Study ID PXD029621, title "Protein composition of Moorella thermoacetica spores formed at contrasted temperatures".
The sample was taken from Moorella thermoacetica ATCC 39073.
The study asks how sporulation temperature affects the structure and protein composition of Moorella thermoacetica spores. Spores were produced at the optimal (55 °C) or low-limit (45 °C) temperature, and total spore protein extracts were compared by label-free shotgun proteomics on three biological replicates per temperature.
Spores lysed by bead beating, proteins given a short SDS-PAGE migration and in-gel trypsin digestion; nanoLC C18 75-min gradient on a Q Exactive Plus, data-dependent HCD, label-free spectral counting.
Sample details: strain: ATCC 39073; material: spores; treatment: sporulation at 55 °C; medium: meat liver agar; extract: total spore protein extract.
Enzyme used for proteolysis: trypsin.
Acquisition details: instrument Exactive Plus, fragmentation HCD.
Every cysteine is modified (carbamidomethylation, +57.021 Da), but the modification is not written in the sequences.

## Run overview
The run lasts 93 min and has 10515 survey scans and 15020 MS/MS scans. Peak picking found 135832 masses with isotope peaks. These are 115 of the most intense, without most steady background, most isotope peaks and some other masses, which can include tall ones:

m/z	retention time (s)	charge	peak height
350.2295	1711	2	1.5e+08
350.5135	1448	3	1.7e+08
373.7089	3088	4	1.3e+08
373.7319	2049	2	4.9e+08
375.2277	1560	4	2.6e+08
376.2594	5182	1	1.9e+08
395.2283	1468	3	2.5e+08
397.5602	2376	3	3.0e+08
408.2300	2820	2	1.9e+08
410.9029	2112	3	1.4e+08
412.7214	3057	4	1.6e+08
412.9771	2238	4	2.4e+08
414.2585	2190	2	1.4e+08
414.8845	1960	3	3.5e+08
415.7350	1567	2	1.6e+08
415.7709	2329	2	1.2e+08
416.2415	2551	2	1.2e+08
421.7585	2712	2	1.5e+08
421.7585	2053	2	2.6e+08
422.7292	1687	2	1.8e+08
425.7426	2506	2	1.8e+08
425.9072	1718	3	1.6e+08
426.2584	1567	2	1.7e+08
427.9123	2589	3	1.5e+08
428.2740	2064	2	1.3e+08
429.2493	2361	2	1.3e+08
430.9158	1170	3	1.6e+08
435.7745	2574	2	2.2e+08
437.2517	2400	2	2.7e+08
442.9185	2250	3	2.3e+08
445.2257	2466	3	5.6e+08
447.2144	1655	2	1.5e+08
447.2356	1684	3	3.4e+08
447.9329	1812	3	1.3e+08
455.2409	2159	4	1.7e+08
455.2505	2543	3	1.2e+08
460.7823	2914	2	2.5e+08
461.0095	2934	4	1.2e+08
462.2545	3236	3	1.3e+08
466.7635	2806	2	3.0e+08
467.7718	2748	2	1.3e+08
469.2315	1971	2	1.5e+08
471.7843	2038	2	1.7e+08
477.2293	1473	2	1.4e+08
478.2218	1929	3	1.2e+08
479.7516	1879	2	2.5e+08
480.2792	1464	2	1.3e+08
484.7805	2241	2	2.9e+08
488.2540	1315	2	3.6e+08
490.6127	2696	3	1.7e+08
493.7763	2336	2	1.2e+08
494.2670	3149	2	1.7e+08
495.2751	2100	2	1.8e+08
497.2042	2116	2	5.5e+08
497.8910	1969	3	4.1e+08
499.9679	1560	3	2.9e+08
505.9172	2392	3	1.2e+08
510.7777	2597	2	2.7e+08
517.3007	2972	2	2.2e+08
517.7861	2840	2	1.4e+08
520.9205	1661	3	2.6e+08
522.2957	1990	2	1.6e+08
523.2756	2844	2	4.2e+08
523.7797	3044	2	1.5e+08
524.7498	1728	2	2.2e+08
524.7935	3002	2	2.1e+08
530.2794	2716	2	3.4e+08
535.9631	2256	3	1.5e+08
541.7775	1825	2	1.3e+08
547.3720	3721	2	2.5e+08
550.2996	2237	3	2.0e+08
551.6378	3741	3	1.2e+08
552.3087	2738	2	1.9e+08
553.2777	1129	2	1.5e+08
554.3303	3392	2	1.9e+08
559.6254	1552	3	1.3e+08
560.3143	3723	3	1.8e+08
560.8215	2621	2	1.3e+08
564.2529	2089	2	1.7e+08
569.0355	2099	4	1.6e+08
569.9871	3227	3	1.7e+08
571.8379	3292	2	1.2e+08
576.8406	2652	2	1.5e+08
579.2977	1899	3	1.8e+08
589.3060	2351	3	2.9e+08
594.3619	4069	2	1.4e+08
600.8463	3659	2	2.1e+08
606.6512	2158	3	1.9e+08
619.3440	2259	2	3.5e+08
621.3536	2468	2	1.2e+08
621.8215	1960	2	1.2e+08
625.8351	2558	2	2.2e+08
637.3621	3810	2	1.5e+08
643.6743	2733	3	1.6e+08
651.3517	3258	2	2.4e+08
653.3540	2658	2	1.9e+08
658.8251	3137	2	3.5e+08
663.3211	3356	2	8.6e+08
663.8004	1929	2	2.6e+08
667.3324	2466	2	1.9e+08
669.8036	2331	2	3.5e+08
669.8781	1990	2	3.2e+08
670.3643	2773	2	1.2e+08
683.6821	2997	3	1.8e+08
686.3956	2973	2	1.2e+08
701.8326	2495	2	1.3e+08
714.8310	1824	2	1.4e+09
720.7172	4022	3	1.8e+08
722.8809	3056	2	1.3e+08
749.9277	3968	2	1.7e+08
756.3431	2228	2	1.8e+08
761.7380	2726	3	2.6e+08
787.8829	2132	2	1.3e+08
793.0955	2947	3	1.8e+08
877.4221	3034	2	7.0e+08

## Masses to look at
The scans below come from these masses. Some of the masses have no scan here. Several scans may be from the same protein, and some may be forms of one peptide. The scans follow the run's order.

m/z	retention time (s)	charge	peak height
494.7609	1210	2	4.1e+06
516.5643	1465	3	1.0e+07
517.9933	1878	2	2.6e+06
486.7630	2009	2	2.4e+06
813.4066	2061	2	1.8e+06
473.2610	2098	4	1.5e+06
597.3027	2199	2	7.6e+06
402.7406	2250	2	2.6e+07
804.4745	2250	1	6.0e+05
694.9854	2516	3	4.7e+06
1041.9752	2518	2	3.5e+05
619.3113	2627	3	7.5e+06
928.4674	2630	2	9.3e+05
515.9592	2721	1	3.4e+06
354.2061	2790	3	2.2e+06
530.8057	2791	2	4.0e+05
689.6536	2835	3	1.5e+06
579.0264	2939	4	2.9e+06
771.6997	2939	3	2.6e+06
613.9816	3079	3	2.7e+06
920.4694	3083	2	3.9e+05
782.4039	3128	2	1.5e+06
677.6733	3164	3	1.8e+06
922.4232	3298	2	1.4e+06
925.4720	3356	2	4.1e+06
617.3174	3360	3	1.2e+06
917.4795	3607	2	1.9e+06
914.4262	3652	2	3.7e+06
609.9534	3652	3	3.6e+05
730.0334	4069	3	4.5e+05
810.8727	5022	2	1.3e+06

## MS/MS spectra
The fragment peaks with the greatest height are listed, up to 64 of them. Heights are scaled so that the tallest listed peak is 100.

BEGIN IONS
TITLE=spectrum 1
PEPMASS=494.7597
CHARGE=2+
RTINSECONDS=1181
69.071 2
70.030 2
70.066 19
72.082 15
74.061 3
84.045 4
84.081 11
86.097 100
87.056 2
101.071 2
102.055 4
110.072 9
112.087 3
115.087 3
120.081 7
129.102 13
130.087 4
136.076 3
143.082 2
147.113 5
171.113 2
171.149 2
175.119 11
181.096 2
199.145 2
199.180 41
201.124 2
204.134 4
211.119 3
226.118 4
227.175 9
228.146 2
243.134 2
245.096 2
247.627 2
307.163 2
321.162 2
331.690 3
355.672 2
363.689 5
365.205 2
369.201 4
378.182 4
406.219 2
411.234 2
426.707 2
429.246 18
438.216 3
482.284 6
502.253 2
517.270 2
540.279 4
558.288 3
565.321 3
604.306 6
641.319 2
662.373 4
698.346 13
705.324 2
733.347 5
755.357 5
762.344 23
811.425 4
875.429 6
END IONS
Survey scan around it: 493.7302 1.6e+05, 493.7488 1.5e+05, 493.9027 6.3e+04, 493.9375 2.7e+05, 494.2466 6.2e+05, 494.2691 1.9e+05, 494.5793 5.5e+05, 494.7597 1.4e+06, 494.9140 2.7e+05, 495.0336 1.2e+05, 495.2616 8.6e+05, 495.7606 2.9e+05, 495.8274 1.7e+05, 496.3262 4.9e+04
Ions assigned: 147.11 [y1 +K] | 204.13 [y2 +G] | 429.25 [y4 +PQ] | 558.29 [y5 +E] | 705.32 [y6 +M(ox)] | 762.34 [y7 +G] | 875.43 [y8 +L] | 438.22 [y8++] | 227.18 [b2 +IL] | 129.10 [y1-H2O] | 130.09 [y1-NH3] | 411.23 [y4-H2O] | 540.28 [y5-H2O] | 698.35 [y7-CH4SO] | 811.43 [y8-CH4SO] | 406.22 [y8-CH4SO++] | 199.18 [a2] | 171.11 [int. LG] | 226.12 [int. PQ] | 70.07 [P immonium] | 84.05 [E-H2O immonium] | 84.08 [K-NH3 immonium] | 86.10 [L/I immonium] | 101.07 [Q immonium] | 102.06 [E immonium]
Best hit: ILGM(ox)EPQGK, probability 99%
Protein: Elongation factor G (Moth_1142, Q2RJD3)
Probably co-isolated: ARHEFNPM(ox)LGHR/3 at m/z 494.25, with 175.12 [y1] | 228.15 [b2] | 365.21 [b3] | 369.20 [y3] | 482.28 [y4] | 641.32 [b5] | 755.36 [b6]

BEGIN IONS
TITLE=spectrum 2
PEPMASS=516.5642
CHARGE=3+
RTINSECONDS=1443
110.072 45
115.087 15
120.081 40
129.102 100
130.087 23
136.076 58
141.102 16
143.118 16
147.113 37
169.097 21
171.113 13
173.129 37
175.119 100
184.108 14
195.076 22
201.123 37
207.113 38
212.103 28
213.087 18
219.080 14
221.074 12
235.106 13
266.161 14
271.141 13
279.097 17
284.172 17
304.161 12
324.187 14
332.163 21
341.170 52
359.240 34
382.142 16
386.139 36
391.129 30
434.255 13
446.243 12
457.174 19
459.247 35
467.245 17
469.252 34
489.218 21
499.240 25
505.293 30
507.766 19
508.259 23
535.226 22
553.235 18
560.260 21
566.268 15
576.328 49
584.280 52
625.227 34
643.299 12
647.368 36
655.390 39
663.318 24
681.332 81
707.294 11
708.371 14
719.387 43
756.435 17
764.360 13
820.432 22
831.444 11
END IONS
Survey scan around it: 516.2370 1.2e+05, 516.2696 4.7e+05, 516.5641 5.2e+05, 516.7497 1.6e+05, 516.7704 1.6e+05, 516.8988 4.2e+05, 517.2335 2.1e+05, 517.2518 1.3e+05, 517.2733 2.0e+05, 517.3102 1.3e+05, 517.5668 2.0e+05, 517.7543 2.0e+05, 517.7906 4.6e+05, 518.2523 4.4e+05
Ions assigned: no ion series assigned
Best hit: no confident match

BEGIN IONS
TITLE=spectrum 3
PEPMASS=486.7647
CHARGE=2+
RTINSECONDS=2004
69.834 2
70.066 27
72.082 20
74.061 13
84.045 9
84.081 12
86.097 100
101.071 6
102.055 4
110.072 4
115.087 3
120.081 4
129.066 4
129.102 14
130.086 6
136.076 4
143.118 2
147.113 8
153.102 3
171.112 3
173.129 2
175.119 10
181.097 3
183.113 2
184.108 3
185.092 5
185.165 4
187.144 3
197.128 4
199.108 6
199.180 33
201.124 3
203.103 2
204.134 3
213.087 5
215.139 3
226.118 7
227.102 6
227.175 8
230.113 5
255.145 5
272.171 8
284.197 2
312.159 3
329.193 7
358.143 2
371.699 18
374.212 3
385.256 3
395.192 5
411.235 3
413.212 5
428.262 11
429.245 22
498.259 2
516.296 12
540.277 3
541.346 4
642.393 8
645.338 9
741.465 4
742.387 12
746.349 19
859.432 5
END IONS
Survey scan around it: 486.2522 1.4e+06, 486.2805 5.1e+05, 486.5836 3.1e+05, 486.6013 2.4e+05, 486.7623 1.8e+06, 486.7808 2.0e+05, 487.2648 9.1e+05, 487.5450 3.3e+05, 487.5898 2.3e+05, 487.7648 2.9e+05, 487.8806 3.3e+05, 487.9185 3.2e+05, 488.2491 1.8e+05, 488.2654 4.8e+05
Compared with scan 1, this peptide measures about 15.99 Da lighter. The peaks in common include that scan's b2, y1, y2 and y4. Moved by the same mass: that scan's y7 to 746.35, y8 to 859.43.
Ions assigned: 147.11 [y1 +K] | 204.13 [y2 +G] | 429.25 [y4 +PQ] | 746.35 [y7 +GME] | 859.43 [y8 +L] | 227.18 [b2 +IL] | 284.20 [b3 +G] | 129.10 [y1-H2O] | 130.09 [y1-NH3] | 411.24 [y4-H2O] | 540.28 [y5-H2O] | 199.18 [a2] | 143.12 [int. LG-CO] | 171.11 [int. LG] | 199.11 [int. EP-CO] | 226.12 [int. PQ] | 227.10 [int. EP] | 358.14 [int. MEP] | 70.07 [P immonium] | 84.05 [E-H2O immonium] | 84.08 [K-NH3 immonium] | 86.10 [L/I immonium] | 101.07 [Q immonium] | 102.06 [E immonium]
Best hit: ILGMEPQGK, probability 99%
Protein: Elongation factor G (Moth_1142, Q2RJD3)
Probably co-isolated: GATPEMIPR/2 at m/z 486.25, with 129.07 [b2] | 175.12 [y1] | 230.11 [b3] | 272.17 [y2] | 385.26 [y3] | 516.30 [y4] | 645.34 [y5] | 742.39 [y6]

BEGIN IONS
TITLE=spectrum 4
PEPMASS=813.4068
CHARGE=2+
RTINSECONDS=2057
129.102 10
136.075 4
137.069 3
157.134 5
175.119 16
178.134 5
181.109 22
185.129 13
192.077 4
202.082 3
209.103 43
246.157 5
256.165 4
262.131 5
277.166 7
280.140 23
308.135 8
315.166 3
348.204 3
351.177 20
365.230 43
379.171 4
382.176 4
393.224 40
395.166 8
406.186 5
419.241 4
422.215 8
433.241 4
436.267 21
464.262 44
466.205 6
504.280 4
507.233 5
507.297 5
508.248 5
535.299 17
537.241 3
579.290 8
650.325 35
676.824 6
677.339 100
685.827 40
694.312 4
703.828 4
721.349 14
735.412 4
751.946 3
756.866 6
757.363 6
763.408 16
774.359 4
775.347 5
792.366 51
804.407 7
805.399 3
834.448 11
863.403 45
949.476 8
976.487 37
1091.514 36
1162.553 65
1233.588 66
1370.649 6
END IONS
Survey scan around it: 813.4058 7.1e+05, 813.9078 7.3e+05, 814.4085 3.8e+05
Ions assigned: no ion series assigned
Best hit: no peptide assigned

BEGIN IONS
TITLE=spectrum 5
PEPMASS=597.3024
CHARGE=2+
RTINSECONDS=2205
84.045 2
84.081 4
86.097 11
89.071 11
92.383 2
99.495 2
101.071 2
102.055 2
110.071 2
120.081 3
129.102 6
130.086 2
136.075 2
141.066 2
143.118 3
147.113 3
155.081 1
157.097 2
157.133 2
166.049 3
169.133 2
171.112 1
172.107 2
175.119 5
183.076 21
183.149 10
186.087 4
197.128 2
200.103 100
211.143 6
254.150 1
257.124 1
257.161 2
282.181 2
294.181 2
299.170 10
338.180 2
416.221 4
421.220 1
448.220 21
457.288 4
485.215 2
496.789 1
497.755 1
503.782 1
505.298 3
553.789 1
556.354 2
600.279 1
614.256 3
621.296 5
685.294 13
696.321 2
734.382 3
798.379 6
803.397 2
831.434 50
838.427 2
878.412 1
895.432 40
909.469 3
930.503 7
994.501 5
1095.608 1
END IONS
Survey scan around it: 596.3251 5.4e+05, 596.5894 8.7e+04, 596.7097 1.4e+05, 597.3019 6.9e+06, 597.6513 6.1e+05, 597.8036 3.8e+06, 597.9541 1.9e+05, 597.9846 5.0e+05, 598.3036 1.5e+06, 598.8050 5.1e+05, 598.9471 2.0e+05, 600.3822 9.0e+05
Ions assigned: 175.12 [y1 +R] | 338.18 [y2 +Y] | 485.22 [y3 +M(ox)] | 614.26 [y4 +E] | 685.29 [y5 +A] | 798.38 [y6 +L] | 895.43 [y7 +P] | 448.22 [y7++] | 994.50 [y8 +V] | 497.76 [y8++] | 200.10 [b2 +AQ] | 299.17 [b3 +V] | 421.22 [y3-CH4SO] | 621.30 [y5-CH4SO] | 734.38 [y6-CH4SO] | 831.43 [y7-CH4SO] | 878.41 [y7-NH3] | 416.22 [y7-CH4SO++] | 930.50 [y8-CH4SO] | 183.08 [b2-NH3] | 172.11 [a2] | 169.13 [int. VP-CO] | 183.15 [int. PL-CO] | 197.13 [int. VP] | 211.14 [int. PL] | 282.18 [int. PLA] | 84.05 [E-H2O immonium] | 86.10 [L/I immonium] | 101.07 [Q immonium] | 102.06 [E immonium] | 136.08 [Y immonium]
Best hit: AQVPLAEM(ox)YR, probability 99%
Protein: Elongation factor G (Moth_1142, Q2RJD3)

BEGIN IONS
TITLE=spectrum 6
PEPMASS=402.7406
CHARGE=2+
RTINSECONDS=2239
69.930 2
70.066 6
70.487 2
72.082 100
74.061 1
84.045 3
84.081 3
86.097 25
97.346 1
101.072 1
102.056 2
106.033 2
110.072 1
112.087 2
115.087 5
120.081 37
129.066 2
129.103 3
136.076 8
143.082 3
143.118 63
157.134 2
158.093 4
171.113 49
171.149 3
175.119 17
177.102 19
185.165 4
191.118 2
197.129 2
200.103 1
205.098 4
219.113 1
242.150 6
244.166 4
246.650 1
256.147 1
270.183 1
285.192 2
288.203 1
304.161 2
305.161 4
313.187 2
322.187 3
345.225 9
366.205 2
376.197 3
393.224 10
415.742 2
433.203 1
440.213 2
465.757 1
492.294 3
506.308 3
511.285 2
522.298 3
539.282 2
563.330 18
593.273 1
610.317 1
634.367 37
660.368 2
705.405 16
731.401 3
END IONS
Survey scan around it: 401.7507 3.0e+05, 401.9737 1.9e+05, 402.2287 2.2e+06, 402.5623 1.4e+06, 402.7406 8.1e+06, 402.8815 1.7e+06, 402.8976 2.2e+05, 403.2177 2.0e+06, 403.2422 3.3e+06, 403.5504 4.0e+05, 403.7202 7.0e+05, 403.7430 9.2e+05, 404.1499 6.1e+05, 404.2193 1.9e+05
Ions assigned: 175.12 [y1 +R] | 322.19 [y2 +F] | 393.22 [y3 +A] | 506.31 [y4 +L] | 563.33 [y5 +G] | 634.37 [y6 +A] | 705.41 [y7 +A] | 171.11 [b2 +VA] | 242.15 [b3 +A] | 158.09 [y1-NH3] | 305.16 [y2-NH3] | 376.20 [y3-NH3] | 143.12 [a2] | 101.07 [int. AG-CO] | 115.09 [int. AA-CO] | 129.07 [int. AG] | 143.08 [int. AA] | 191.12 [int. AF-CO] | 200.10 [int. AAG] | 219.11 [int. AF] | 313.19 [int. AAGL] | 72.08 [V immonium] | 86.10 [L/I immonium] | 112.09 [R-NH3 immonium] | 120.08 [F immonium]
Best hit: VAAGLAFR, probability 99%
Protein: Elongation factor G (Moth_1142, Q2RJD3)

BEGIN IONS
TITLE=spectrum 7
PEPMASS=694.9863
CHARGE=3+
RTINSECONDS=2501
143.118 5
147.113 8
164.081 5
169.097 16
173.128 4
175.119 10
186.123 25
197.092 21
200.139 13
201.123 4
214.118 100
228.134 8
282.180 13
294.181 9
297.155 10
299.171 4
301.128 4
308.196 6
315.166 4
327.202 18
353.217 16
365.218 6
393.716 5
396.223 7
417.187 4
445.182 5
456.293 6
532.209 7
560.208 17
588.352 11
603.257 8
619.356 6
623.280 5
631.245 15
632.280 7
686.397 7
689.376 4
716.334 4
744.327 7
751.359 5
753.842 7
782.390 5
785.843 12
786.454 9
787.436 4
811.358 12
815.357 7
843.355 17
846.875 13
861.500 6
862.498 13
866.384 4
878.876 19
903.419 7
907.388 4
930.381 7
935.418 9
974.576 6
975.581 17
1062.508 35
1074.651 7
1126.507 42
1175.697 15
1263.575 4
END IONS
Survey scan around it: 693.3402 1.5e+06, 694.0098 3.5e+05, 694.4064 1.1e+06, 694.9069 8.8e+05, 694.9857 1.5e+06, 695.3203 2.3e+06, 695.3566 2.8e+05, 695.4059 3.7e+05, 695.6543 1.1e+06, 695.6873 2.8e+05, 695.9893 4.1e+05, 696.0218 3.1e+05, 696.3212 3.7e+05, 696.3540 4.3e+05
Ions assigned: 147.11 [y1 +K] | 294.18 [y2 +F] | 365.22 [y3 +A] | 815.36 [y7] | 930.38 [y8 +D] | 1126.51 [y10 +PV] | 1263.58 [y11 +H] | 632.28 [y11++] | 785.84 [y14++ +GSY] | 843.36 [y15++ +D] | 878.88 [y16++ +A] | 935.42 [y17++ +L] | 214.12 [b2 +VN] | 327.20 [b3 +L] | 623.28 [y5-H2O] | 751.36 [y7-CH4SO] | 866.38 [y8-CH4SO] | 1062.51 [y10-CH4SO] | 753.84 [y14-CH4SO++] | 811.36 [y15-CH4SO++] | 846.88 [y16-CH4SO++] | 903.42 [y17-CH4SO++] | 197.09 [b2-NH3] | 186.12 [a2] | 200.14 [int. NL-CO] | 228.13 [int. NL] | 299.17 [int. NLA] | 301.13 [int. YH] | 445.18 [int. GSYH]
Best hit: VNLADGSYHPVDSSEM(ox)AFK, probability 99%
Protein: Elongation factor G (Moth_1142, Q2RJD3)

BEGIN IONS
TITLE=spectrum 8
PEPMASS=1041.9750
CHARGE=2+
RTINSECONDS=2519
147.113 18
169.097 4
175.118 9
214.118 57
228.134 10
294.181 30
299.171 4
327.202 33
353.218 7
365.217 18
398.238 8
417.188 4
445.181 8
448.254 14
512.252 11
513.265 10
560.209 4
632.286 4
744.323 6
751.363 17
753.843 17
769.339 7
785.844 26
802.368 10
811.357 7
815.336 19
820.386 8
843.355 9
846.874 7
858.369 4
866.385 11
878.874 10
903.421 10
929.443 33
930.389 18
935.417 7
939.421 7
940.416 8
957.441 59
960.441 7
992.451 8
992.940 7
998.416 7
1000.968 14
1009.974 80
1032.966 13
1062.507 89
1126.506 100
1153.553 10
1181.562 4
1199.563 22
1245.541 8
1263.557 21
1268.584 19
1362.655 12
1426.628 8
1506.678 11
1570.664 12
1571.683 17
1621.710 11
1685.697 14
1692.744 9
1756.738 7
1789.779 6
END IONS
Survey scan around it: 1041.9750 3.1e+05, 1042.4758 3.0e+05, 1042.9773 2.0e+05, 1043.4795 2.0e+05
Same neutral mass as scan 7, in a different charge state and at about the same time. Shared peaks include that scan's y8, y10, y11, y11++, y14++, y15++, y16++ and y17++.
Ions assigned: 147.11 [y1 +K] | 294.18 [y2 +F] | 365.22 [y3 +A] | 512.25 [y4 +M(ox)] | 930.39 [y8] | 1126.51 [y10 +PV] | 1263.56 [y11 +H] | 632.29 [y11++] | 1426.63 [y12 +Y] | 1570.66 [y14 +GS] | 785.84 [y14++] | 1685.70 [y15 +D] | 843.36 [y15++] | 1756.74 [y16 +A] | 878.87 [y16++] | 935.42 [y17++ +L] | 214.12 [b2 +VN] | 327.20 [b3 +L] | 398.24 [b4 +A] | 513.27 [b5 +D] | 820.39 [b8 +GSY] | 957.44 [b9 +H] | 1153.55 [b11 +PV] | 1268.58 [b12 +D] | 1571.68 [b15 +SSE] | 1789.78 [b17 +M(ox)A] | 448.25 [y4-CH4SO] | 751.36 [y7-CH4SO] | 866.39 [y8-CH4SO] | 1062.51 [y10-CH4SO] | 1199.56 [y11-CH4SO] | 1245.54 [y11-H2O] | 1506.68 [y14-CH4SO] | 753.84 [y14-CH4SO++] | 1621.71 [y15-CH4SO] | 811.36 [y15-CH4SO++] | 1692.74 [y16-CH4SO] | 846.87 [y16-CH4SO++] | 903.42 [y17-CH4SO++] | 802.37 [b8-H2O] | 939.42 [b9-H2O] | 940.42 [b9-NH3] | 929.44 [a9] | 1009.97 [prec-CH4SO++] | 1032.97 [prec-H2O++] | 228.13 [int. NL] | 299.17 [int. NLA] | 445.18 [int. GSYH]
Best hit: VNLADGSYHPVDSSEM(ox)AFK, probability 99%
Protein: Elongation factor G (Moth_1142, Q2RJD3)

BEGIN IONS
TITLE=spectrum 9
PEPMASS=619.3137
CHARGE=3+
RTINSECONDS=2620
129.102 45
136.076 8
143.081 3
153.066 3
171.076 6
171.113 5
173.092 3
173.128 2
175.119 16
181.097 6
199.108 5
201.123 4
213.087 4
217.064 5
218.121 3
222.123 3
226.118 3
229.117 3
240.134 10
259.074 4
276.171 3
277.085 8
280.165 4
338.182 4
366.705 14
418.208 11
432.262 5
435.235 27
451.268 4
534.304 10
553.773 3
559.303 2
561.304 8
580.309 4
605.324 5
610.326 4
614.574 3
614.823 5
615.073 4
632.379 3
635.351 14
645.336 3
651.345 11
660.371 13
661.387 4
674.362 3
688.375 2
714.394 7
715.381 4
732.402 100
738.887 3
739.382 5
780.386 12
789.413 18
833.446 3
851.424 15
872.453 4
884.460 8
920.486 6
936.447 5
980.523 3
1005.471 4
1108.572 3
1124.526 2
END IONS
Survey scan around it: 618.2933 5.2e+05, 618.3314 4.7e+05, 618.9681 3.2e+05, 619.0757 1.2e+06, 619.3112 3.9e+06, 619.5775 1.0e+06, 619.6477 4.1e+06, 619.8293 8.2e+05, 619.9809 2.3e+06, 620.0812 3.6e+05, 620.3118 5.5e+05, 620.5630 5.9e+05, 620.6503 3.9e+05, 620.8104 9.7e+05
Ions assigned: 175.12 [y1 +R] | 338.18 [y2 +Y] | 435.24 [y3 +P] | 218.12 [y3++] | 534.30 [y4 +V] | 635.35 [y5 +T] | 732.40 [y6 +P] | 366.71 [y6++] | 833.45 [y7 +T] | 920.49 [y8 +S] | 276.17 [b2 +KF] | 432.26 [b4 +GV] | 561.30 [b5 +E] | 660.37 [b6 +V] | 789.41 [b7 +E] | 936.45 [b8 +M(ox)] | 1124.53 [b10 +ST] | 418.21 [y3-NH3] | 714.39 [y6-H2O] | 715.38 [y6-NH3] | 872.45 [b8-CH4SO] | 1005.47 [b9-H2O] | 632.38 [a6] | 171.11 [int. TP-CO] | 173.13 [int. TV-CO] | 181.10 [int. TP-H2O] | 199.11 [int. TP] | 201.12 [int. TV] | 229.12 [int. VE] | 259.07 [int. EM(ox)-H2O] | 277.09 [int. EM(ox)] | 136.08 [Y immonium]
Best hit: KFGVEVEM(ox)STPTVPYR, probability 99%
Protein: Elongation factor G (Moth_1142, Q2RJD3)

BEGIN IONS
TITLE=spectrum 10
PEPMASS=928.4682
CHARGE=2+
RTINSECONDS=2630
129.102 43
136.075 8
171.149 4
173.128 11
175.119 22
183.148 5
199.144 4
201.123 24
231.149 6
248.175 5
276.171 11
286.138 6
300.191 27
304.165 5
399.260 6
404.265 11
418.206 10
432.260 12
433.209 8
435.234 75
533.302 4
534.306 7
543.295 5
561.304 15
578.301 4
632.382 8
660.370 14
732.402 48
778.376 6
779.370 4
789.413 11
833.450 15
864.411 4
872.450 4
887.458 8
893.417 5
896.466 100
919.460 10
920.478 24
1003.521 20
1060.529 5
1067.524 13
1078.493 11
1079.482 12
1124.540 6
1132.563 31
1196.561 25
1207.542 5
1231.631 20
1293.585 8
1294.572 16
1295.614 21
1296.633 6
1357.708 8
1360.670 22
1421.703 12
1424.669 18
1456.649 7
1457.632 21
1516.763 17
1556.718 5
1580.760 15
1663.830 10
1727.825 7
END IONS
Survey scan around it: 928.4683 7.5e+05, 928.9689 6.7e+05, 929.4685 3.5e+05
The same neutral mass as scan 9, in a different charge state and at about the same time. Shared peaks include that scan's b6, b7, y1, y3, y4, y6, y7 and y8.
Ions assigned: 175.12 [y1 +R] | 435.23 [y3 +PY] | 534.31 [y4 +V] | 732.40 [y6 +PT] | 833.45 [y7 +T] | 920.48 [y8 +S] | 1067.52 [y9 +M(ox)] | 1196.56 [y10 +E] | 1424.67 [y12 +EV] | 1580.76 [y14 +GV] | 1727.83 [y15 +F] | 864.41 [y15++] | 276.17 [b2 +KF] | 432.26 [b4 +GV] | 561.30 [b5 +E] | 660.37 [b6 +V] | 789.41 [b7 +E] | 1421.70 [b13] | 418.21 [y3-NH3] | 1003.52 [y9-CH4SO] | 1132.56 [y10-CH4SO] | 1231.63 [y11-CH4SO] | 1360.67 [y12-CH4SO] | 1516.76 [y14-CH4SO] | 1663.83 [y15-CH4SO] | 543.30 [b5-H2O] | 872.45 [b8-CH4SO] | 1060.53 [b10-CH4SO] | 248.18 [a2] | 404.27 [a4] | 896.47 [prec-CH4SO++] | 919.46 [prec-H2O++] | 173.13 [int. TV-CO] | 201.12 [int. TV] | 286.14 [int. GVE] | 304.17 [int. FGV] | 433.21 [int. FGVE] | 136.08 [Y immonium]
Best hit: KFGVEVEM(ox)STPTVPYR, probability 99%
Protein: Elongation factor G (Moth_1142, Q2RJD3)

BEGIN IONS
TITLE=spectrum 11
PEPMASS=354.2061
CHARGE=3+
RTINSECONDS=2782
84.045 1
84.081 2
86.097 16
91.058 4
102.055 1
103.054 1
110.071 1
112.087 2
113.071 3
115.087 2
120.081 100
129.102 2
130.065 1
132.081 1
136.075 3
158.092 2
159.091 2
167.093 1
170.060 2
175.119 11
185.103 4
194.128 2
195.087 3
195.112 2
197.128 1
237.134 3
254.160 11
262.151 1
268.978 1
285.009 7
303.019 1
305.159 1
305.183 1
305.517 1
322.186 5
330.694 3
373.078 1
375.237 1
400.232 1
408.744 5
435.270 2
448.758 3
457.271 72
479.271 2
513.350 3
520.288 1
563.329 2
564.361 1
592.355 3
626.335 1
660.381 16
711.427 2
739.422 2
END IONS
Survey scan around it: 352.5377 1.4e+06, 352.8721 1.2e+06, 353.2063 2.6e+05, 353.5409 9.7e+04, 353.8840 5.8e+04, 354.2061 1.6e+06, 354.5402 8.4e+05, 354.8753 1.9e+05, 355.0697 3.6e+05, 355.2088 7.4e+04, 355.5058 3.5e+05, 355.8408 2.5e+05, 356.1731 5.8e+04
Ions assigned: 175.12 [y1 +R] | 322.19 [y2 +F] | 435.27 [y3 +L] | 563.33 [y5 +GA] | 660.38 [y6 +P] | 330.69 [y6++] | 408.74 [y7++ +R] | 457.27 [y8++ +P] | 305.18 [y8+++] | 626.34 [b6] | 739.42 [b7 +L] | 158.09 [y1-NH3] | 305.16 [y2-NH3] | 400.23 [y7-NH3++] | 448.76 [y8-NH3++] | 711.43 [a7] | 254.16 [int. PR] | 479.27 [int. PRPGA] | 592.36 [int. PRPGAL] | 86.10 [L/I immonium] | 112.09 [R-NH3 immonium] | 120.08 [F immonium] | 305.52 [y8+++ isotope]
Best hit: FPRPGALFR, probability 99%
Protein: Imidazole glycerol phosphate synthase subunit HisH (hisH, Q2RGW0)

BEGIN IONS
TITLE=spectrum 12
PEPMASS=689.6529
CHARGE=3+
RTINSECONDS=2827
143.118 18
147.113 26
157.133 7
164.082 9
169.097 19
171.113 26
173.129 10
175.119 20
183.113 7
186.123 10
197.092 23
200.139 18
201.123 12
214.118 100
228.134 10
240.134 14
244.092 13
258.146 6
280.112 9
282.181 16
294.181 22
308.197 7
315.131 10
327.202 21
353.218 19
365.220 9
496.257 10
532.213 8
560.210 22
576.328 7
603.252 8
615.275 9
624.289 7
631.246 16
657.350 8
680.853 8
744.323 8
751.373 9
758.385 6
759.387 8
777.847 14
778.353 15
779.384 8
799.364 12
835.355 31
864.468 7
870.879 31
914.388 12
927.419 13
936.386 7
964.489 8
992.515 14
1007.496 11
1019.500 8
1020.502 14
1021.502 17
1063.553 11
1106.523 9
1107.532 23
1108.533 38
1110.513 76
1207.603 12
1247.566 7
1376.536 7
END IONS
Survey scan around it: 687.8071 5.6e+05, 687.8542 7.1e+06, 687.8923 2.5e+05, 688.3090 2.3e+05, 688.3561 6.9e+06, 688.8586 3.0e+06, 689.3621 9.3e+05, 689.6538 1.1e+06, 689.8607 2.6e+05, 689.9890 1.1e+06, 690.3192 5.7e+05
Relative to scan 8, this peptide measures about 16.00 Da lighter. Recurring here: scan 8's b2, b3, y1, y2 and y3. Shifted by that mass, divided by the ion's charge: that scan's y4 to 496.26, y8 to 914.39, y10 to 1110.51, y11 to 1247.57, y11++ to 624.29.
Ions assigned: 147.11 [y1 +K] | 294.18 [y2 +F] | 365.22 [y3 +A] | 183.11 [y3++] | 496.26 [y4 +M] | 799.36 [y7 +SSE] | 914.39 [y8 +D] | 1110.51 [y10 +PV] | 1247.57 [y11 +H] | 624.29 [y11++] | 777.85 [y14++ +GSY] | 835.36 [y15++ +D] | 870.88 [y16++ +A] | 927.42 [y17++ +L] | 214.12 [b2 +VN] | 327.20 [b3 +L] | 197.09 [b2-NH3] | 186.12 [a2] | 200.14 [int. NL-CO] | 228.13 [int. NL] | 244.09 [int. ADG] | 778.35 [y14++ isotope]
Best hit: VNLADGSYHPVDSSEMAFK, probability 99%
Protein: Elongation factor G (Moth_1142, Q2RJD3)

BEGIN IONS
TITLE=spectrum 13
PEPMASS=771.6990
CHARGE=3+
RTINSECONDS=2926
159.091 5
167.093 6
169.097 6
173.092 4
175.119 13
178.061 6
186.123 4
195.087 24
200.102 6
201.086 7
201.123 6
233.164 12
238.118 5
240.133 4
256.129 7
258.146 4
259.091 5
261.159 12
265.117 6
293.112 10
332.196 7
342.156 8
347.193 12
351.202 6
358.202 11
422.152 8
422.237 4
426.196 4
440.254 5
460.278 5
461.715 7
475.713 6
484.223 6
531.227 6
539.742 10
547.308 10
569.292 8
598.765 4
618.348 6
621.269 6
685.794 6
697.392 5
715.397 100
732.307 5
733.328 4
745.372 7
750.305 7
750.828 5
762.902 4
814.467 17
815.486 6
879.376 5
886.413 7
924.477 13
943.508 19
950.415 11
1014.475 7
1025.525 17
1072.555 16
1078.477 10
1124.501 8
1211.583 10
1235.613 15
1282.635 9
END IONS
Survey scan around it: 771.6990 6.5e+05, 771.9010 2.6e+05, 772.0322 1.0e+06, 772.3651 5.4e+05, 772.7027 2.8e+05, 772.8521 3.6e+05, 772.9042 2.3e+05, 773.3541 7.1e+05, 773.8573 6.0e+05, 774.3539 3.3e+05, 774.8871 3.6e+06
Ions assigned: 347.19 [y3 +AEK] | 460.28 [y4 +I] | 547.31 [y5 +S] | 618.35 [y6 +A] | 715.40 [y7 +P] | 358.20 [y7++] | 814.47 [y8 +V] | 943.51 [y9 +E] | 1072.56 [y10 +E] | 1235.61 [y11 +Y] | 195.09 [b2 +GH] | 342.16 [b3 +F] | 732.31 [b6 +KM(ox)D] | 879.38 [b7 +F] | 950.42 [b8 +A] | 475.71 [b8++] | 1078.48 [b9 +Q] | 539.74 [b9++] | 621.27 [b10++ +Y] | 685.79 [b11++ +E] | 258.15 [y2-H2O] | 697.39 [y7-H2O] | 886.41 [b8-CH4SO] | 1014.48 [b9-CH4SO] | 531.23 [b9-NH3++] | 167.09 [a2] | 169.10 [int. PA] | 173.09 [int. AE-CO] | 200.10 [int. AQ] | 201.09 [int. AE] | 201.12 [int. SI] | 238.12 [int. PAS-H2O] | 256.13 [int. PAS] | 259.09 [int. EE] | 265.12 [int. YE-CO] | 293.11 [int. YE] | 422.15 [int. YEE] | 569.29 [int. PASIAE]
Best hit: GHFKM(ox)DFAQYEEVPASIAEK, probability 99%
Protein: Elongation factor G (Moth_1142, Q2RJD3)

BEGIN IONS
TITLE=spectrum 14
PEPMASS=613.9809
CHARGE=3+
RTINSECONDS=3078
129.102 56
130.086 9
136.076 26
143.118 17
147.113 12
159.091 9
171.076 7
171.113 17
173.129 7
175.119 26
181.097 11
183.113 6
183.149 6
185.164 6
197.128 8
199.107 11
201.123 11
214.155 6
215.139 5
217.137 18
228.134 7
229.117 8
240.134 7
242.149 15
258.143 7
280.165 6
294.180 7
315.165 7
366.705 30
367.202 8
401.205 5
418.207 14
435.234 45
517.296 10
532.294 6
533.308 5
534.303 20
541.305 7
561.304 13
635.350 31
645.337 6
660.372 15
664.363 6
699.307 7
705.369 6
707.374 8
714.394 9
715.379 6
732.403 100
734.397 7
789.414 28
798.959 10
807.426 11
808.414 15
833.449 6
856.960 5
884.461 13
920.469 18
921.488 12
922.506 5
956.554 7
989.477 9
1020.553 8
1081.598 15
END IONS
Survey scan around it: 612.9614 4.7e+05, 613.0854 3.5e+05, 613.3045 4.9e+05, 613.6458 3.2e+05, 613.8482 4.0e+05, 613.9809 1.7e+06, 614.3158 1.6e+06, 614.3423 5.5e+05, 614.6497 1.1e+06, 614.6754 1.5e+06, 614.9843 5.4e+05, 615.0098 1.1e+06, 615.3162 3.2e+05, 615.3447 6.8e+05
Relative to scan 9, the neutral mass is about 16.00 Da lighter. Shared peaks include that scan's b7, y1, y3, y4, y5, y6, y6++ and y7.
Ions assigned: 175.12 [y1 +R] | 435.23 [y3 +PY] | 534.30 [y4 +V] | 635.35 [y5 +T] | 732.40 [y6 +P] | 366.71 [y6++] | 833.45 [y7 +T] | 561.30 [b5] | 660.37 [b6 +V] | 789.41 [b7 +E] | 418.21 [y3-NH3] | 714.39 [y6-H2O] | 715.38 [y6-NH3] | 989.48 [b9-H2O] | 533.31 [a5] | 920.47 [prec++] | 171.11 [int. TP-CO] | 173.13 [int. TV-CO] | 181.10 [int. TP-H2O] | 183.11 [int. TV-H2O] | 197.13 [int. VP] | 199.11 [int. TP] | 201.12 [int. TV] | 229.12 [int. VE] | 136.08 [Y immonium]
Best hit: KFGVEVEMSTPTVPYR, probability 99%
Protein: Elongation factor G (Moth_1142, Q2RJD3)

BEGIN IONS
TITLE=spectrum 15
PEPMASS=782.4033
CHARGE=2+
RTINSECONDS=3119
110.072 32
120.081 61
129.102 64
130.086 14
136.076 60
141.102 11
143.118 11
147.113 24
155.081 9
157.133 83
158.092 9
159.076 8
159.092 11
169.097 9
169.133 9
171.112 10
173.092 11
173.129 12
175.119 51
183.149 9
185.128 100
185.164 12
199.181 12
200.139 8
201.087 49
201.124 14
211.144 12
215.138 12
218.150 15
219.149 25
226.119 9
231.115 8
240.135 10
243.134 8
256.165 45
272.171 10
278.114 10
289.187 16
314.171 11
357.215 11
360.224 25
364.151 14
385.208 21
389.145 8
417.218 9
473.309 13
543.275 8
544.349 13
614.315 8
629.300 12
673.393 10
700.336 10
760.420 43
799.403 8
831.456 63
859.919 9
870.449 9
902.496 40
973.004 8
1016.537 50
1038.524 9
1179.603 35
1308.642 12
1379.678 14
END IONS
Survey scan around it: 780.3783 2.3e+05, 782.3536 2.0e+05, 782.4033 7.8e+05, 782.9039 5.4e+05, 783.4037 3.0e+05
Ions assigned: 147.11 [y1 +K] | 218.15 [y2 +A] | 289.19 [y3 +A] | 360.22 [y4 +A] | 473.31 [y5 +L] | 544.35 [y6 +A] | 673.39 [y7 +E] | 760.42 [y8 +S] | 831.46 [y9 +A] | 902.50 [y10 +A] | 1016.54 [y11 +N] | 1179.60 [y12 +Y] | 1308.64 [y13 +E] | 1379.68 [y14 +A] | 185.13 [b2 +AL] | 256.17 [b3 +A] | 385.21 [b4 +E] | 129.10 [y1-H2O] | 130.09 [y1-NH3] | 200.14 [y2-H2O] | 201.12 [y2-NH3] | 157.13 [a2] | 357.22 [a4] | 159.08 [int. AS] | 173.09 [int. AE-CO] | 201.09 [int. AE] | 278.11 [int. YN] | 314.17 [int. LAE] | 364.15 [int. AEY] | 136.08 [Y immonium]
Best hit: ALAEYNAASEALAAAK, probability 99%
Protein: Spore coat peptide assembly protein cotJB (Moth_1391, Q2RIN5)

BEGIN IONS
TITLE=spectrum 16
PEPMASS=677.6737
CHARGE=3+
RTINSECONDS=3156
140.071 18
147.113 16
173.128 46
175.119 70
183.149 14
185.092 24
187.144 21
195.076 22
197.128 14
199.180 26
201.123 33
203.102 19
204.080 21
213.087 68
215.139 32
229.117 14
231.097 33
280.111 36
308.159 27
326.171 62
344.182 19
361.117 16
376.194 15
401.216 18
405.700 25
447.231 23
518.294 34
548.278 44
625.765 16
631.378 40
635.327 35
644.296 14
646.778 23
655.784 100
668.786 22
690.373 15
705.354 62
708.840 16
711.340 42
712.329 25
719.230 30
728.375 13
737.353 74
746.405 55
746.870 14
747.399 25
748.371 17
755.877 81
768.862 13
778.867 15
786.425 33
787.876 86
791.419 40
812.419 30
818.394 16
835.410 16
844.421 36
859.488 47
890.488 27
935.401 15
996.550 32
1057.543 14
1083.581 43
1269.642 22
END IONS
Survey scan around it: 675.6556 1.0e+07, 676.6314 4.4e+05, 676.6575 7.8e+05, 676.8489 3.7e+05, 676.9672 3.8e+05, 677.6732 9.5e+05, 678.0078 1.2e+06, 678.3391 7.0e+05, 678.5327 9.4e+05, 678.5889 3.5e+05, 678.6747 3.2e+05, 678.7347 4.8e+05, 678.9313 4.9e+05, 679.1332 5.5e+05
Ions assigned: 175.12 [y1 +R] | 518.29 [y4 +TLE] | 631.38 [y5 +I] | 746.41 [y6 +D] | 859.49 [y7 +L] | 996.55 [y8 +H] | 1083.58 [y9 +S] | 1269.64 [y11 +GE] | 635.33 [y11++] | 708.84 [y12++ +M(ox)] | 737.35 [y13++ +G] | 787.88 [y14++ +T] | 844.42 [y15++ +L] | 231.10 [b2 +ET] | 344.18 [b3 +I] | 705.35 [y13-CH4SO++] | 755.88 [y14-CH4SO++] | 778.87 [y14-H2O++] | 812.42 [y15-CH4SO++] | 835.41 [y15-H2O++] | 213.09 [b2-H2O] | 326.17 [b3-H2O] | 203.10 [a2] | 187.14 [int. TI-CO] | 197.13 [int. TI-H2O] | 201.12 [int. LD-CO] | 215.14 [int. TI] | 229.12 [int. LD]
Best hit: ETILTGM(ox)GESHLDITLER, probability 99%
Protein: Elongation factor G (Moth_1142, Q2RJD3)

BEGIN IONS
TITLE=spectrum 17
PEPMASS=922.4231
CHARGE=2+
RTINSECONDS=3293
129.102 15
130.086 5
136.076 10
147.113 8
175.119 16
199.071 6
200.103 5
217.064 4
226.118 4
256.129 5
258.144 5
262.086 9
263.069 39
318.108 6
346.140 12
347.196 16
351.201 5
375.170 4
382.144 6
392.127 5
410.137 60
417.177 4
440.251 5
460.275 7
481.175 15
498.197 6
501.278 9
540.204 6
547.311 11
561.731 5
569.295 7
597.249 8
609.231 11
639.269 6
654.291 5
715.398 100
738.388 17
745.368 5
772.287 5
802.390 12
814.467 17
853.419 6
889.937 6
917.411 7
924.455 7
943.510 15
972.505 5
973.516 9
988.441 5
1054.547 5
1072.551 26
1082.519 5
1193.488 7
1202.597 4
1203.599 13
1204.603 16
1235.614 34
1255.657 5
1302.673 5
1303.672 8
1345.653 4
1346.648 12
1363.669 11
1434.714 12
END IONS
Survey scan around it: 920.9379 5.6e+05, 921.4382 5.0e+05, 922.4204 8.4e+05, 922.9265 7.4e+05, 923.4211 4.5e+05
Compared with scan 13, the neutral mass is about 469.24 Da lighter. Recurring here: that scan's y3, y4, y5, y7, y8, y9, y10 and y11. Shifted by that mass: that scan's b6 to 263.07 (b2 here), b7 to 410.14 (b3 here), b8 to 481.18 (b4 here), b9 to 609.23 (b5 here).
Ions assigned: 147.11 [y1 +K] | 347.20 [y3 +AE] | 460.28 [y4 +I] | 547.31 [y5 +S] | 715.40 [y7 +PA] | 814.47 [y8 +V] | 943.51 [y9 +E] | 1072.55 [y10 +E] | 1235.61 [y11 +Y] | 1363.67 [y12 +Q] | 1434.71 [y13 +A] | 263.07 [b2 +M(ox)D] | 410.14 [b3 +F] | 481.18 [b4 +A] | 609.23 [b5 +Q] | 129.10 [y1-H2O] | 130.09 [y1-NH3] | 258.14 [y2-H2O] | 1054.55 [y10-H2O] | 1345.65 [y12-H2O] | 1346.65 [y12-NH3] | 199.07 [b2-CH4SO] | 346.14 [b3-CH4SO] | 392.13 [b3-H2O] | 417.18 [b4-CH4SO] | 382.14 [a3] | 200.10 [int. AQ] | 256.13 [int. PAS] | 440.25 [int. PASIA] | 569.30 [int. PASIAE] | 136.08 [Y immonium]
Best hit: M(ox)DFAQYEEVPASIAEK, probability 99%
Protein: Elongation factor G (Moth_1142, Q2RJD3)
Probably co-isolated: DAESHVTEPLWQLCR/2 at m/z 920.93, with 175.12 [y1] | 540.20 [b5] | 639.27 [b6] | 972.51 [y7] | 1202.60 [y9]

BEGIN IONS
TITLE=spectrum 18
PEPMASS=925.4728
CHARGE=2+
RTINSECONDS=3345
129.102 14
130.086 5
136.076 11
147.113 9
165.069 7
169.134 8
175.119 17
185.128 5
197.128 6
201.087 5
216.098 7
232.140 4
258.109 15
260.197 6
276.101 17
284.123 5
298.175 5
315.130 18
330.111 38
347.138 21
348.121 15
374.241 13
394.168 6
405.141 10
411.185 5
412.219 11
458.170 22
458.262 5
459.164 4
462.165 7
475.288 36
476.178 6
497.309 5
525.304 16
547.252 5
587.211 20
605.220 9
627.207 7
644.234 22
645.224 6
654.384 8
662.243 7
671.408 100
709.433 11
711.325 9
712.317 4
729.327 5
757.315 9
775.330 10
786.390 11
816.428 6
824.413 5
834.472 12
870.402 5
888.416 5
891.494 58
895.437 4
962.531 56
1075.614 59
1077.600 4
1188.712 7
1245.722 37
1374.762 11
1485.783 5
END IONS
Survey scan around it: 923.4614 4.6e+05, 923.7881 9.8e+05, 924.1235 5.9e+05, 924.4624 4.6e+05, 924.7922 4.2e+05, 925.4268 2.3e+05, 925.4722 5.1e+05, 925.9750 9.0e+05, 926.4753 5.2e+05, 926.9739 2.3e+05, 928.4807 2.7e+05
Ions assigned: 147.11 [y1 +K] | 260.20 [y2 +I] | 374.24 [y3 +N] | 475.29 [y4 +T] | 671.41 [y6 +PV] | 834.47 [y7 +Y] | 891.49 [y8 +G] | 962.53 [y9 +A] | 1075.61 [y10 +L] | 1245.72 [y12 +GI] | 1374.76 [y13 +E] | 201.09 [b2 +EA] | 348.12 [b3 +M(ox)] | 476.18 [b4 +Q] | 605.22 [b5 +E] | 662.24 [b6 +G] | 775.33 [b7 +I] | 888.42 [b8 +L] | 129.10 [y1-H2O] | 130.09 [y1-NH3] | 458.26 [y4-NH3] | 654.38 [y6-NH3] | 1485.78 [y14-NH3] | 816.43 [y15-H2O++] | 284.12 [b3-CH4SO] | 330.11 [b3-H2O] | 458.17 [b4-H2O] | 587.21 [b5-H2O] | 644.23 [b6-H2O] | 645.22 [b6-NH3] | 757.32 [b7-H2O] | 824.41 [b8-CH4SO] | 870.40 [b8-H2O] | 169.13 [int. PV-CO] | 185.13 [int. LA] | 197.13 [int. PV] | 216.10 [int. TN] | 258.11 [int. QE] | 276.10 [int. M(ox)Q] | 298.18 [int. PVT] | 315.13 [int. QEG] | 347.14 [int. AM(ox)Q] | 405.14 [int. M(ox)QE] | 412.22 [int. PVTN] | 462.17 [int. M(ox)QEG] | 525.30 [int. PVTNI] | 136.08 [Y immonium]
Best hit: EAM(ox)QEGILAGYPVTNIK, probability 99%
Protein: Elongation factor G (Moth_1142, Q2RJD3)

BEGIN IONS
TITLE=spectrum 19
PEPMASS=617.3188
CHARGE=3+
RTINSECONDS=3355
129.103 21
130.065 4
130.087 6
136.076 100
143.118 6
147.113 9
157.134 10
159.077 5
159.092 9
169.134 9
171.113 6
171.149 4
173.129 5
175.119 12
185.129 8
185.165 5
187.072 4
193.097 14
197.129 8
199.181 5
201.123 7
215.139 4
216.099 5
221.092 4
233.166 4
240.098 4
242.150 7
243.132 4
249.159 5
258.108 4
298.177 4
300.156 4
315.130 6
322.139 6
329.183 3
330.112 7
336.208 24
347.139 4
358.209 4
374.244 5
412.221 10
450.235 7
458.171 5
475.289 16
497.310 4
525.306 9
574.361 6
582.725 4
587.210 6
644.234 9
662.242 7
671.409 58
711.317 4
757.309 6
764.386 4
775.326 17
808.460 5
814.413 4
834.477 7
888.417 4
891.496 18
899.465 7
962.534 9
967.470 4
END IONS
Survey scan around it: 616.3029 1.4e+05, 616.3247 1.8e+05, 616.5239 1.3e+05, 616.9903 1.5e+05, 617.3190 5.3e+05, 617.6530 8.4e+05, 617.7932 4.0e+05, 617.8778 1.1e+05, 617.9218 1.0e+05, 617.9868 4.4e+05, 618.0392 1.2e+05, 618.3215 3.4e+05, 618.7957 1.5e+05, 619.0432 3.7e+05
The same neutral mass as scan 18, in a different charge state and at about the same time. The peaks in common include scan 18's b8, y1, y3, y4, y6, y7, y8 and y9.
Ions assigned: 147.11 [y1 +K] | 374.24 [y3 +NI] | 475.29 [y4 +T] | 574.36 [y5 +V] | 671.41 [y6 +P] | 336.21 [y6++] | 834.48 [y7 +Y] | 891.50 [y8 +G] | 962.53 [y9 +A] | 662.24 [b6] | 775.33 [b7 +I] | 888.42 [b8 +L] | 129.10 [y1-H2O] | 130.09 [y1-NH3] | 330.11 [b3-H2O] | 458.17 [b4-H2O] | 587.21 [b5-H2O] | 644.23 [b6-H2O] | 757.31 [b7-H2O] | 143.12 [int. GI-CO] | 157.13 [int. LA-CO] | 159.08 [int. EG-CO] | 169.13 [int. PV-CO] | 171.11 [int. GI] | 173.13 [int. VT-CO] | 185.13 [int. LA] | 187.07 [int. EG] | 193.10 [int. GY-CO] | 197.13 [int. PV] | 201.12 [int. VT] | 216.10 [int. TN] | 221.09 [int. GY] | 240.10 [int. QE-H2O] | 242.15 [int. LAG] | 258.11 [int. QE] | 298.18 [int. PVT] | 300.16 [int. EGI] | 315.13 [int. QEG] | 329.18 [int. TNI] | 347.14 [int. AM(ox)Q] | 412.22 [int. PVTN] | 525.31 [int. PVTNI] | 136.08 [Y immonium]
Best hit: EAM(ox)QEGILAGYPVTNIK, probability 99%
Protein: Elongation factor G (Moth_1142, Q2RJD3)

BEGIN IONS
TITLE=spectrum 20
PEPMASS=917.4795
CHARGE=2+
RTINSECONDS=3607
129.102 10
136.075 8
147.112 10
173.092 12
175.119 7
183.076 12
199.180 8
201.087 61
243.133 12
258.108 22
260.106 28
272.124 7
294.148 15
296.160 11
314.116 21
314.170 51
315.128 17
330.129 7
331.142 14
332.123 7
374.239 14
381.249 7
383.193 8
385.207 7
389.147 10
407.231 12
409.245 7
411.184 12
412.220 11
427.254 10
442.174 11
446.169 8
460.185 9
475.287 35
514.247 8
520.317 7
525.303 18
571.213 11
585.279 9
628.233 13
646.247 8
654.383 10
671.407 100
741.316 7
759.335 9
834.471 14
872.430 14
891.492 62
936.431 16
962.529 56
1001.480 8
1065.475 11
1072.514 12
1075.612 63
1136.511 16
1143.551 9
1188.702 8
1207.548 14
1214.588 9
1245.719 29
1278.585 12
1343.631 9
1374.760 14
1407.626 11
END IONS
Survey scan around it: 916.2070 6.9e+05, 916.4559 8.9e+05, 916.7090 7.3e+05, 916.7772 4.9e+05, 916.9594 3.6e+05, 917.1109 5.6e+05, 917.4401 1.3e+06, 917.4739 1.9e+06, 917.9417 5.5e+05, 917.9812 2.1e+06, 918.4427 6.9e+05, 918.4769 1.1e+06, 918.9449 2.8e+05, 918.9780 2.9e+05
Against scan 18, this peptide measures about 15.99 Da lighter. Recurring here: scan 18's y4, y6, y7, y8, y9, y10, y12 and y13. Shifted by that mass: scan 18's b4 to 460.19, b6 to 646.25, b7 to 759.34.
Ions assigned: 147.11 [y1 +K] | 374.24 [y3 +NI] | 475.29 [y4 +T] | 671.41 [y6 +PV] | 834.47 [y7 +Y] | 891.49 [y8 +G] | 962.53 [y9 +A] | 1075.61 [y10 +L] | 1188.70 [y11 +I] | 1245.72 [y12 +G] | 1374.76 [y13 +E] | 201.09 [b2 +EA] | 332.12 [b3 +M] | 460.19 [b4 +Q] | 646.25 [b6 +EG] | 759.34 [b7 +I] | 129.10 [y1-H2O] | 654.38 [y6-NH3] | 183.08 [b2-H2O] | 314.12 [b3-H2O] | 442.17 [b4-H2O] | 571.21 [b5-H2O] | 628.23 [b6-H2O] | 741.32 [b7-H2O] | 173.09 [a2] | 258.11 [int. QE] | 260.11 [int. MQ] | 315.13 [int. QEG] | 331.14 [int. AMQ] | 389.15 [int. MQE] | 412.22 [int. PVTN] | 446.17 [int. MQEG] | 525.30 [int. PVTNI] | 136.08 [Y immonium]
Best hit: EAMQEGILAGYPVTNIK, probability 90%
Protein: Elongation factor G (Moth_1142, Q2RJD3)
Probably co-isolated: EALIEAAAEGDDELLM(ox)K/2 at m/z 917.44, with 294.15 [y2] | 314.17 [b3] | 407.23 [y3] | 427.25 [b4] | 520.32 [y4] | 936.43 [y8] | 1065.48 [y9] | 1136.51 [y10] | 1207.55 [y11] | 1278.59 [y12] | 1407.63 [y13]

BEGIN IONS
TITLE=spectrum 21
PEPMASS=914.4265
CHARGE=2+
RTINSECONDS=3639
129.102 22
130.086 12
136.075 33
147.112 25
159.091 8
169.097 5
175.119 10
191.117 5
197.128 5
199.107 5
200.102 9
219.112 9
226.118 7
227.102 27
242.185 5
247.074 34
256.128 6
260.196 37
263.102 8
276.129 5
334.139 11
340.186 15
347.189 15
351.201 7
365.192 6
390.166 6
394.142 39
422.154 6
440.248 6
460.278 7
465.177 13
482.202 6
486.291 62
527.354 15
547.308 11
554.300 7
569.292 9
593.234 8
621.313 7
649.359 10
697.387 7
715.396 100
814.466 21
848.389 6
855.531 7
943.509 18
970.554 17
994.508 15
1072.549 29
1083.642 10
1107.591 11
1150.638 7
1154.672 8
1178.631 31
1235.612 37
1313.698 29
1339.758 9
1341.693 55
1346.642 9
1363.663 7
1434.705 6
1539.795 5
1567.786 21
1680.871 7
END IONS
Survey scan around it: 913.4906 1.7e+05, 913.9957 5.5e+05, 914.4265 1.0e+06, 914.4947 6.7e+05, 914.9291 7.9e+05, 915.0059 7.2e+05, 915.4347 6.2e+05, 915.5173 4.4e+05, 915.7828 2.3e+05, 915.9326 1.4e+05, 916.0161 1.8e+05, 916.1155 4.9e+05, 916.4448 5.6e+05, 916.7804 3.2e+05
Compared with scan 17, this peptide measures about 15.99 Da lighter. Recurring here: scan 17's y5, y7, y8, y9, y10, y11, y12 and y13. Shifted by that mass: scan 17's b2 to 247.07, b3 to 394.14, b4 to 465.18, b5 to 593.23.
Ions assigned: 147.11 [y1 +K] | 347.19 [y3 +AE] | 460.28 [y4 +I] | 547.31 [y5 +S] | 715.40 [y7 +PA] | 814.47 [y8 +V] | 943.51 [y9 +E] | 1072.55 [y10 +E] | 1235.61 [y11 +Y] | 1363.66 [y12 +Q] | 1434.71 [y13 +A] | 247.07 [b2 +MD] | 394.14 [b3 +F] | 465.18 [b4 +A] | 593.23 [b5 +Q] | 129.10 [y1-H2O] | 130.09 [y1-NH3] | 697.39 [y7-H2O] | 1346.64 [y12-NH3] | 169.10 [int. PA] | 191.12 [int. FA-CO] | 197.13 [int. VP] | 200.10 [int. AQ] | 219.11 [int. FA] | 256.13 [int. PAS] | 263.10 [int. DF] | 334.14 [int. DFA] | 422.15 [int. YEE] | 440.25 [int. PASIA] | 569.29 [int. PASIAE] | 136.08 [Y immonium]
Best hit: MDFAQYEEVPASIAEK, probability 99%
Protein: Elongation factor G (Moth_1142, Q2RJD3)

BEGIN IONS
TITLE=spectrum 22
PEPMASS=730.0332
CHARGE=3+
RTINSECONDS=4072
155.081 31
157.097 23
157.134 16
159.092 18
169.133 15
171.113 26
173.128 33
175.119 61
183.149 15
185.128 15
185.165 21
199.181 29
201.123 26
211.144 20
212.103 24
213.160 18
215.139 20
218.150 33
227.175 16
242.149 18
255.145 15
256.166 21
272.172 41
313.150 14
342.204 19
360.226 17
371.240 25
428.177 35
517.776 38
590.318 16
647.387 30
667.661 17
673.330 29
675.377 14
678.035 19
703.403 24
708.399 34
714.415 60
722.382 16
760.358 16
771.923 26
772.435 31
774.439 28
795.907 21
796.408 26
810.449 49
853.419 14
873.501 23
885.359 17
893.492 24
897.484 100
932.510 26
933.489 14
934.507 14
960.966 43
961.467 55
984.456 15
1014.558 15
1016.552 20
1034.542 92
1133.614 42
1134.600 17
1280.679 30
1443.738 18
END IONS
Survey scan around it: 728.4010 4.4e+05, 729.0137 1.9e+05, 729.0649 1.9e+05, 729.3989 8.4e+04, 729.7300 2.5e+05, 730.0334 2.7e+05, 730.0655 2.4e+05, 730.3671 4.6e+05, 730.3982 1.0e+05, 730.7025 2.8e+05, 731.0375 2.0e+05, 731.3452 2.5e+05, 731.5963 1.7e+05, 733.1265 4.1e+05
Ions assigned: 175.12 [y1 +R] | 272.17 [y2 +P] | 371.24 [y3 +V] | 647.39 [y5 +YI] | 810.45 [y6 +Y] | 897.48 [y7 +S] | 1034.54 [y8 +H] | 517.78 [y8++] | 1133.61 [y9 +V] | 1280.68 [y10 +F] | 1443.74 [y11 +Y] | 722.38 [y11++] | 795.91 [y12++ +F] | 853.42 [y13++ +D] | 960.97 [y16++ +GGT] | 673.33 [y17+++ +P] | 171.11 [b2 +GI] | 255.15 [y2-NH3] | 212.10 [int. PGG] | 313.15 [int. PGGT] | 428.18 [int. PGGTD] | 796.41 [y12++ isotope] | 961.47 [y16++ isotope]
Best hit: GIPGGTDFYFVHSYYIVPR, probability 99%
Protein: Imidazole glycerol phosphate synthase subunit HisH (hisH, Q2RGW0)
Probably co-isolated: GVVM(ox)NKDARDIVVALTEAAAK/3 at m/z 729.73, with 157.10 [b2] | 218.15 [y2] | 256.17 [b3] | 360.23 [y4] | 590.32 [y6] | 703.40 [y7] | 774.44 [y8] | 873.50 [y9]

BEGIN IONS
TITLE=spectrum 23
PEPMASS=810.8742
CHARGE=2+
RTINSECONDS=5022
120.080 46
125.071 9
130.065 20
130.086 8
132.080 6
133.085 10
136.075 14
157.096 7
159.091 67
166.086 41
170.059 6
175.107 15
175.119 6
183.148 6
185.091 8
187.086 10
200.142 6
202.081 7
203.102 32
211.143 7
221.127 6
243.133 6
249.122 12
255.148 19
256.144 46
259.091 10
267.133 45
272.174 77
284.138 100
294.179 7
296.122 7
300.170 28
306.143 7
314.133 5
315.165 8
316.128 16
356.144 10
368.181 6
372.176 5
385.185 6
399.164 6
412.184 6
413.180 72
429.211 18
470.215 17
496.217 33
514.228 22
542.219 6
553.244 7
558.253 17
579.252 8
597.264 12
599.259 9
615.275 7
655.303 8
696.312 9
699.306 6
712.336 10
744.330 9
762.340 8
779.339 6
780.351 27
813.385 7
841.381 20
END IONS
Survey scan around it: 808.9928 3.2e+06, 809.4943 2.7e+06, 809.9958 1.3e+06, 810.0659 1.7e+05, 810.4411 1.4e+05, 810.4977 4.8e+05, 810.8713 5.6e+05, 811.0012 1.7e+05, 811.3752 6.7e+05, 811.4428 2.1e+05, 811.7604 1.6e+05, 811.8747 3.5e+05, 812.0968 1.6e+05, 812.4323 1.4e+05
Ions assigned: 166.09 [y1 +F] | 267.13 [y2 +T] | 368.18 [y3 +T] | 780.35 [y6 +PWE] | 300.17 [b2 +WI] | 429.21 [b3 +E] | 558.25 [b4 +E] | 655.30 [b5 +P] | 841.38 [b6 +W] | 249.12 [y2-H2O] | 762.34 [y6-H2O] | 272.17 [a2] | 813.39 [a6] | 356.14 [int. EEP] | 372.18 [int. IEE] | 413.18 [int. EPW] | 470.22 [int. WPW] | 514.23 [int. PWET] | 542.22 [int. EEPW] | 599.26 [int. WPWE] | 615.28 [int. PWETT] | 696.31 [int. PWPWE] | 120.08 [F immonium] | 159.09 [W immonium]
Best hit: WIEEPWPWETTF, probability 99%
Protein: Spore coat peptide assembly protein cotJB (Moth_1391, Q2RIN5)

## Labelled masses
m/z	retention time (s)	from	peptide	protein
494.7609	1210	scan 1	ILGM(ox)EPQGK	Elongation factor G (Q2RJD3)
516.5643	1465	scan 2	unassigned	-
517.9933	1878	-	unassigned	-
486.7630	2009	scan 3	ILGMEPQGK	Elongation factor G (Q2RJD3)
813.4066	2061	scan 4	unassigned	-
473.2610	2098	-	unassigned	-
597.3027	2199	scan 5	AQVPLAEM(ox)YR	Elongation factor G (Q2RJD3)
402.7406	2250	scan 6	VAAGLAFR	Elongation factor G (Q2RJD3)
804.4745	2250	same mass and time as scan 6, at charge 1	VAAGLAFR	Elongation factor G (Q2RJD3)
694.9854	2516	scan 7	VNLADGSYHPVDSSEM(ox)AFK	Elongation factor G (Q2RJD3)
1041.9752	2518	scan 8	VNLADGSYHPVDSSEM(ox)AFK	Elongation factor G (Q2RJD3)
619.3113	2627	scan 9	KFGVEVEM(ox)STPTVPYR	Elongation factor G (Q2RJD3)
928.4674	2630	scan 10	KFGVEVEM(ox)STPTVPYR	Elongation factor G (Q2RJD3)
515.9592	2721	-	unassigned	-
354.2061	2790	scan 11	FPRPGALFR	hisH
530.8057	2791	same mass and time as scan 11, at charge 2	FPRPGALFR	hisH
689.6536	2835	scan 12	VNLADGSYHPVDSSEMAFK	Elongation factor G (Q2RJD3)
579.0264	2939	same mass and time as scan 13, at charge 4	GHFKM(ox)DFAQYEEVPASIAEK	Elongation factor G (Q2RJD3)
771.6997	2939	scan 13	GHFKM(ox)DFAQYEEVPASIAEK	Elongation factor G (Q2RJD3)
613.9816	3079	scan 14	KFGVEVEMSTPTVPYR	Elongation factor G (Q2RJD3)
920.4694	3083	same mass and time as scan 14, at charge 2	KFGVEVEMSTPTVPYR	Elongation factor G (Q2RJD3)
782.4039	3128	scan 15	ALAEYNAASEALAAAK	Spore coat peptide assembly protein cotJB (Q2RIN5)
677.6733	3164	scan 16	ETILTGM(ox)GESHLDITLER	Elongation factor G (Q2RJD3)
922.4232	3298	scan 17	M(ox)DFAQYEEVPASIAEK	Elongation factor G (Q2RJD3)
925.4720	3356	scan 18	EAM(ox)QEGILAGYPVTNIK	Elongation factor G (Q2RJD3)
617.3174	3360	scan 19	EAM(ox)QEGILAGYPVTNIK	Elongation factor G (Q2RJD3)
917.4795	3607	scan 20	EAMQEGILAGYPVTNIK	Elongation factor G (Q2RJD3)
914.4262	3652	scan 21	MDFAQYEEVPASIAEK	Elongation factor G (Q2RJD3)
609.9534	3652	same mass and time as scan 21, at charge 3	MDFAQYEEVPASIAEK	Elongation factor G (Q2RJD3)
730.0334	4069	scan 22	GIPGGTDFYFVHSYYIVPR	hisH
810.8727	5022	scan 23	WIEEPWPWETTF	Spore coat peptide assembly protein cotJB (Q2RIN5)

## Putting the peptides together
- Scans 1, 3, 5, 6, 7, 8, 9, 10, 12, 13, 14, 16, 17, 18, 19, 20 and 21: 9 peptides of Elongation factor G (Moth_1142, Q2RJD3). These scans cover residues 431-448, 452-467, 531-574, 614-622, 628-637 and 650-669 of its 680 residues.
- Scans 11 and 22: 2 peptides of Imidazole glycerol phosphate synthase subunit HisH (hisH, Q2RGW0). These scans cover residues 126-153 of its 210 residues.
- Scans 15 and 23: 2 peptides of Spore coat peptide assembly protein cotJB (Moth_1391, Q2RIN5). These scans cover residues 35-50 and 74-85 of its 85 residues.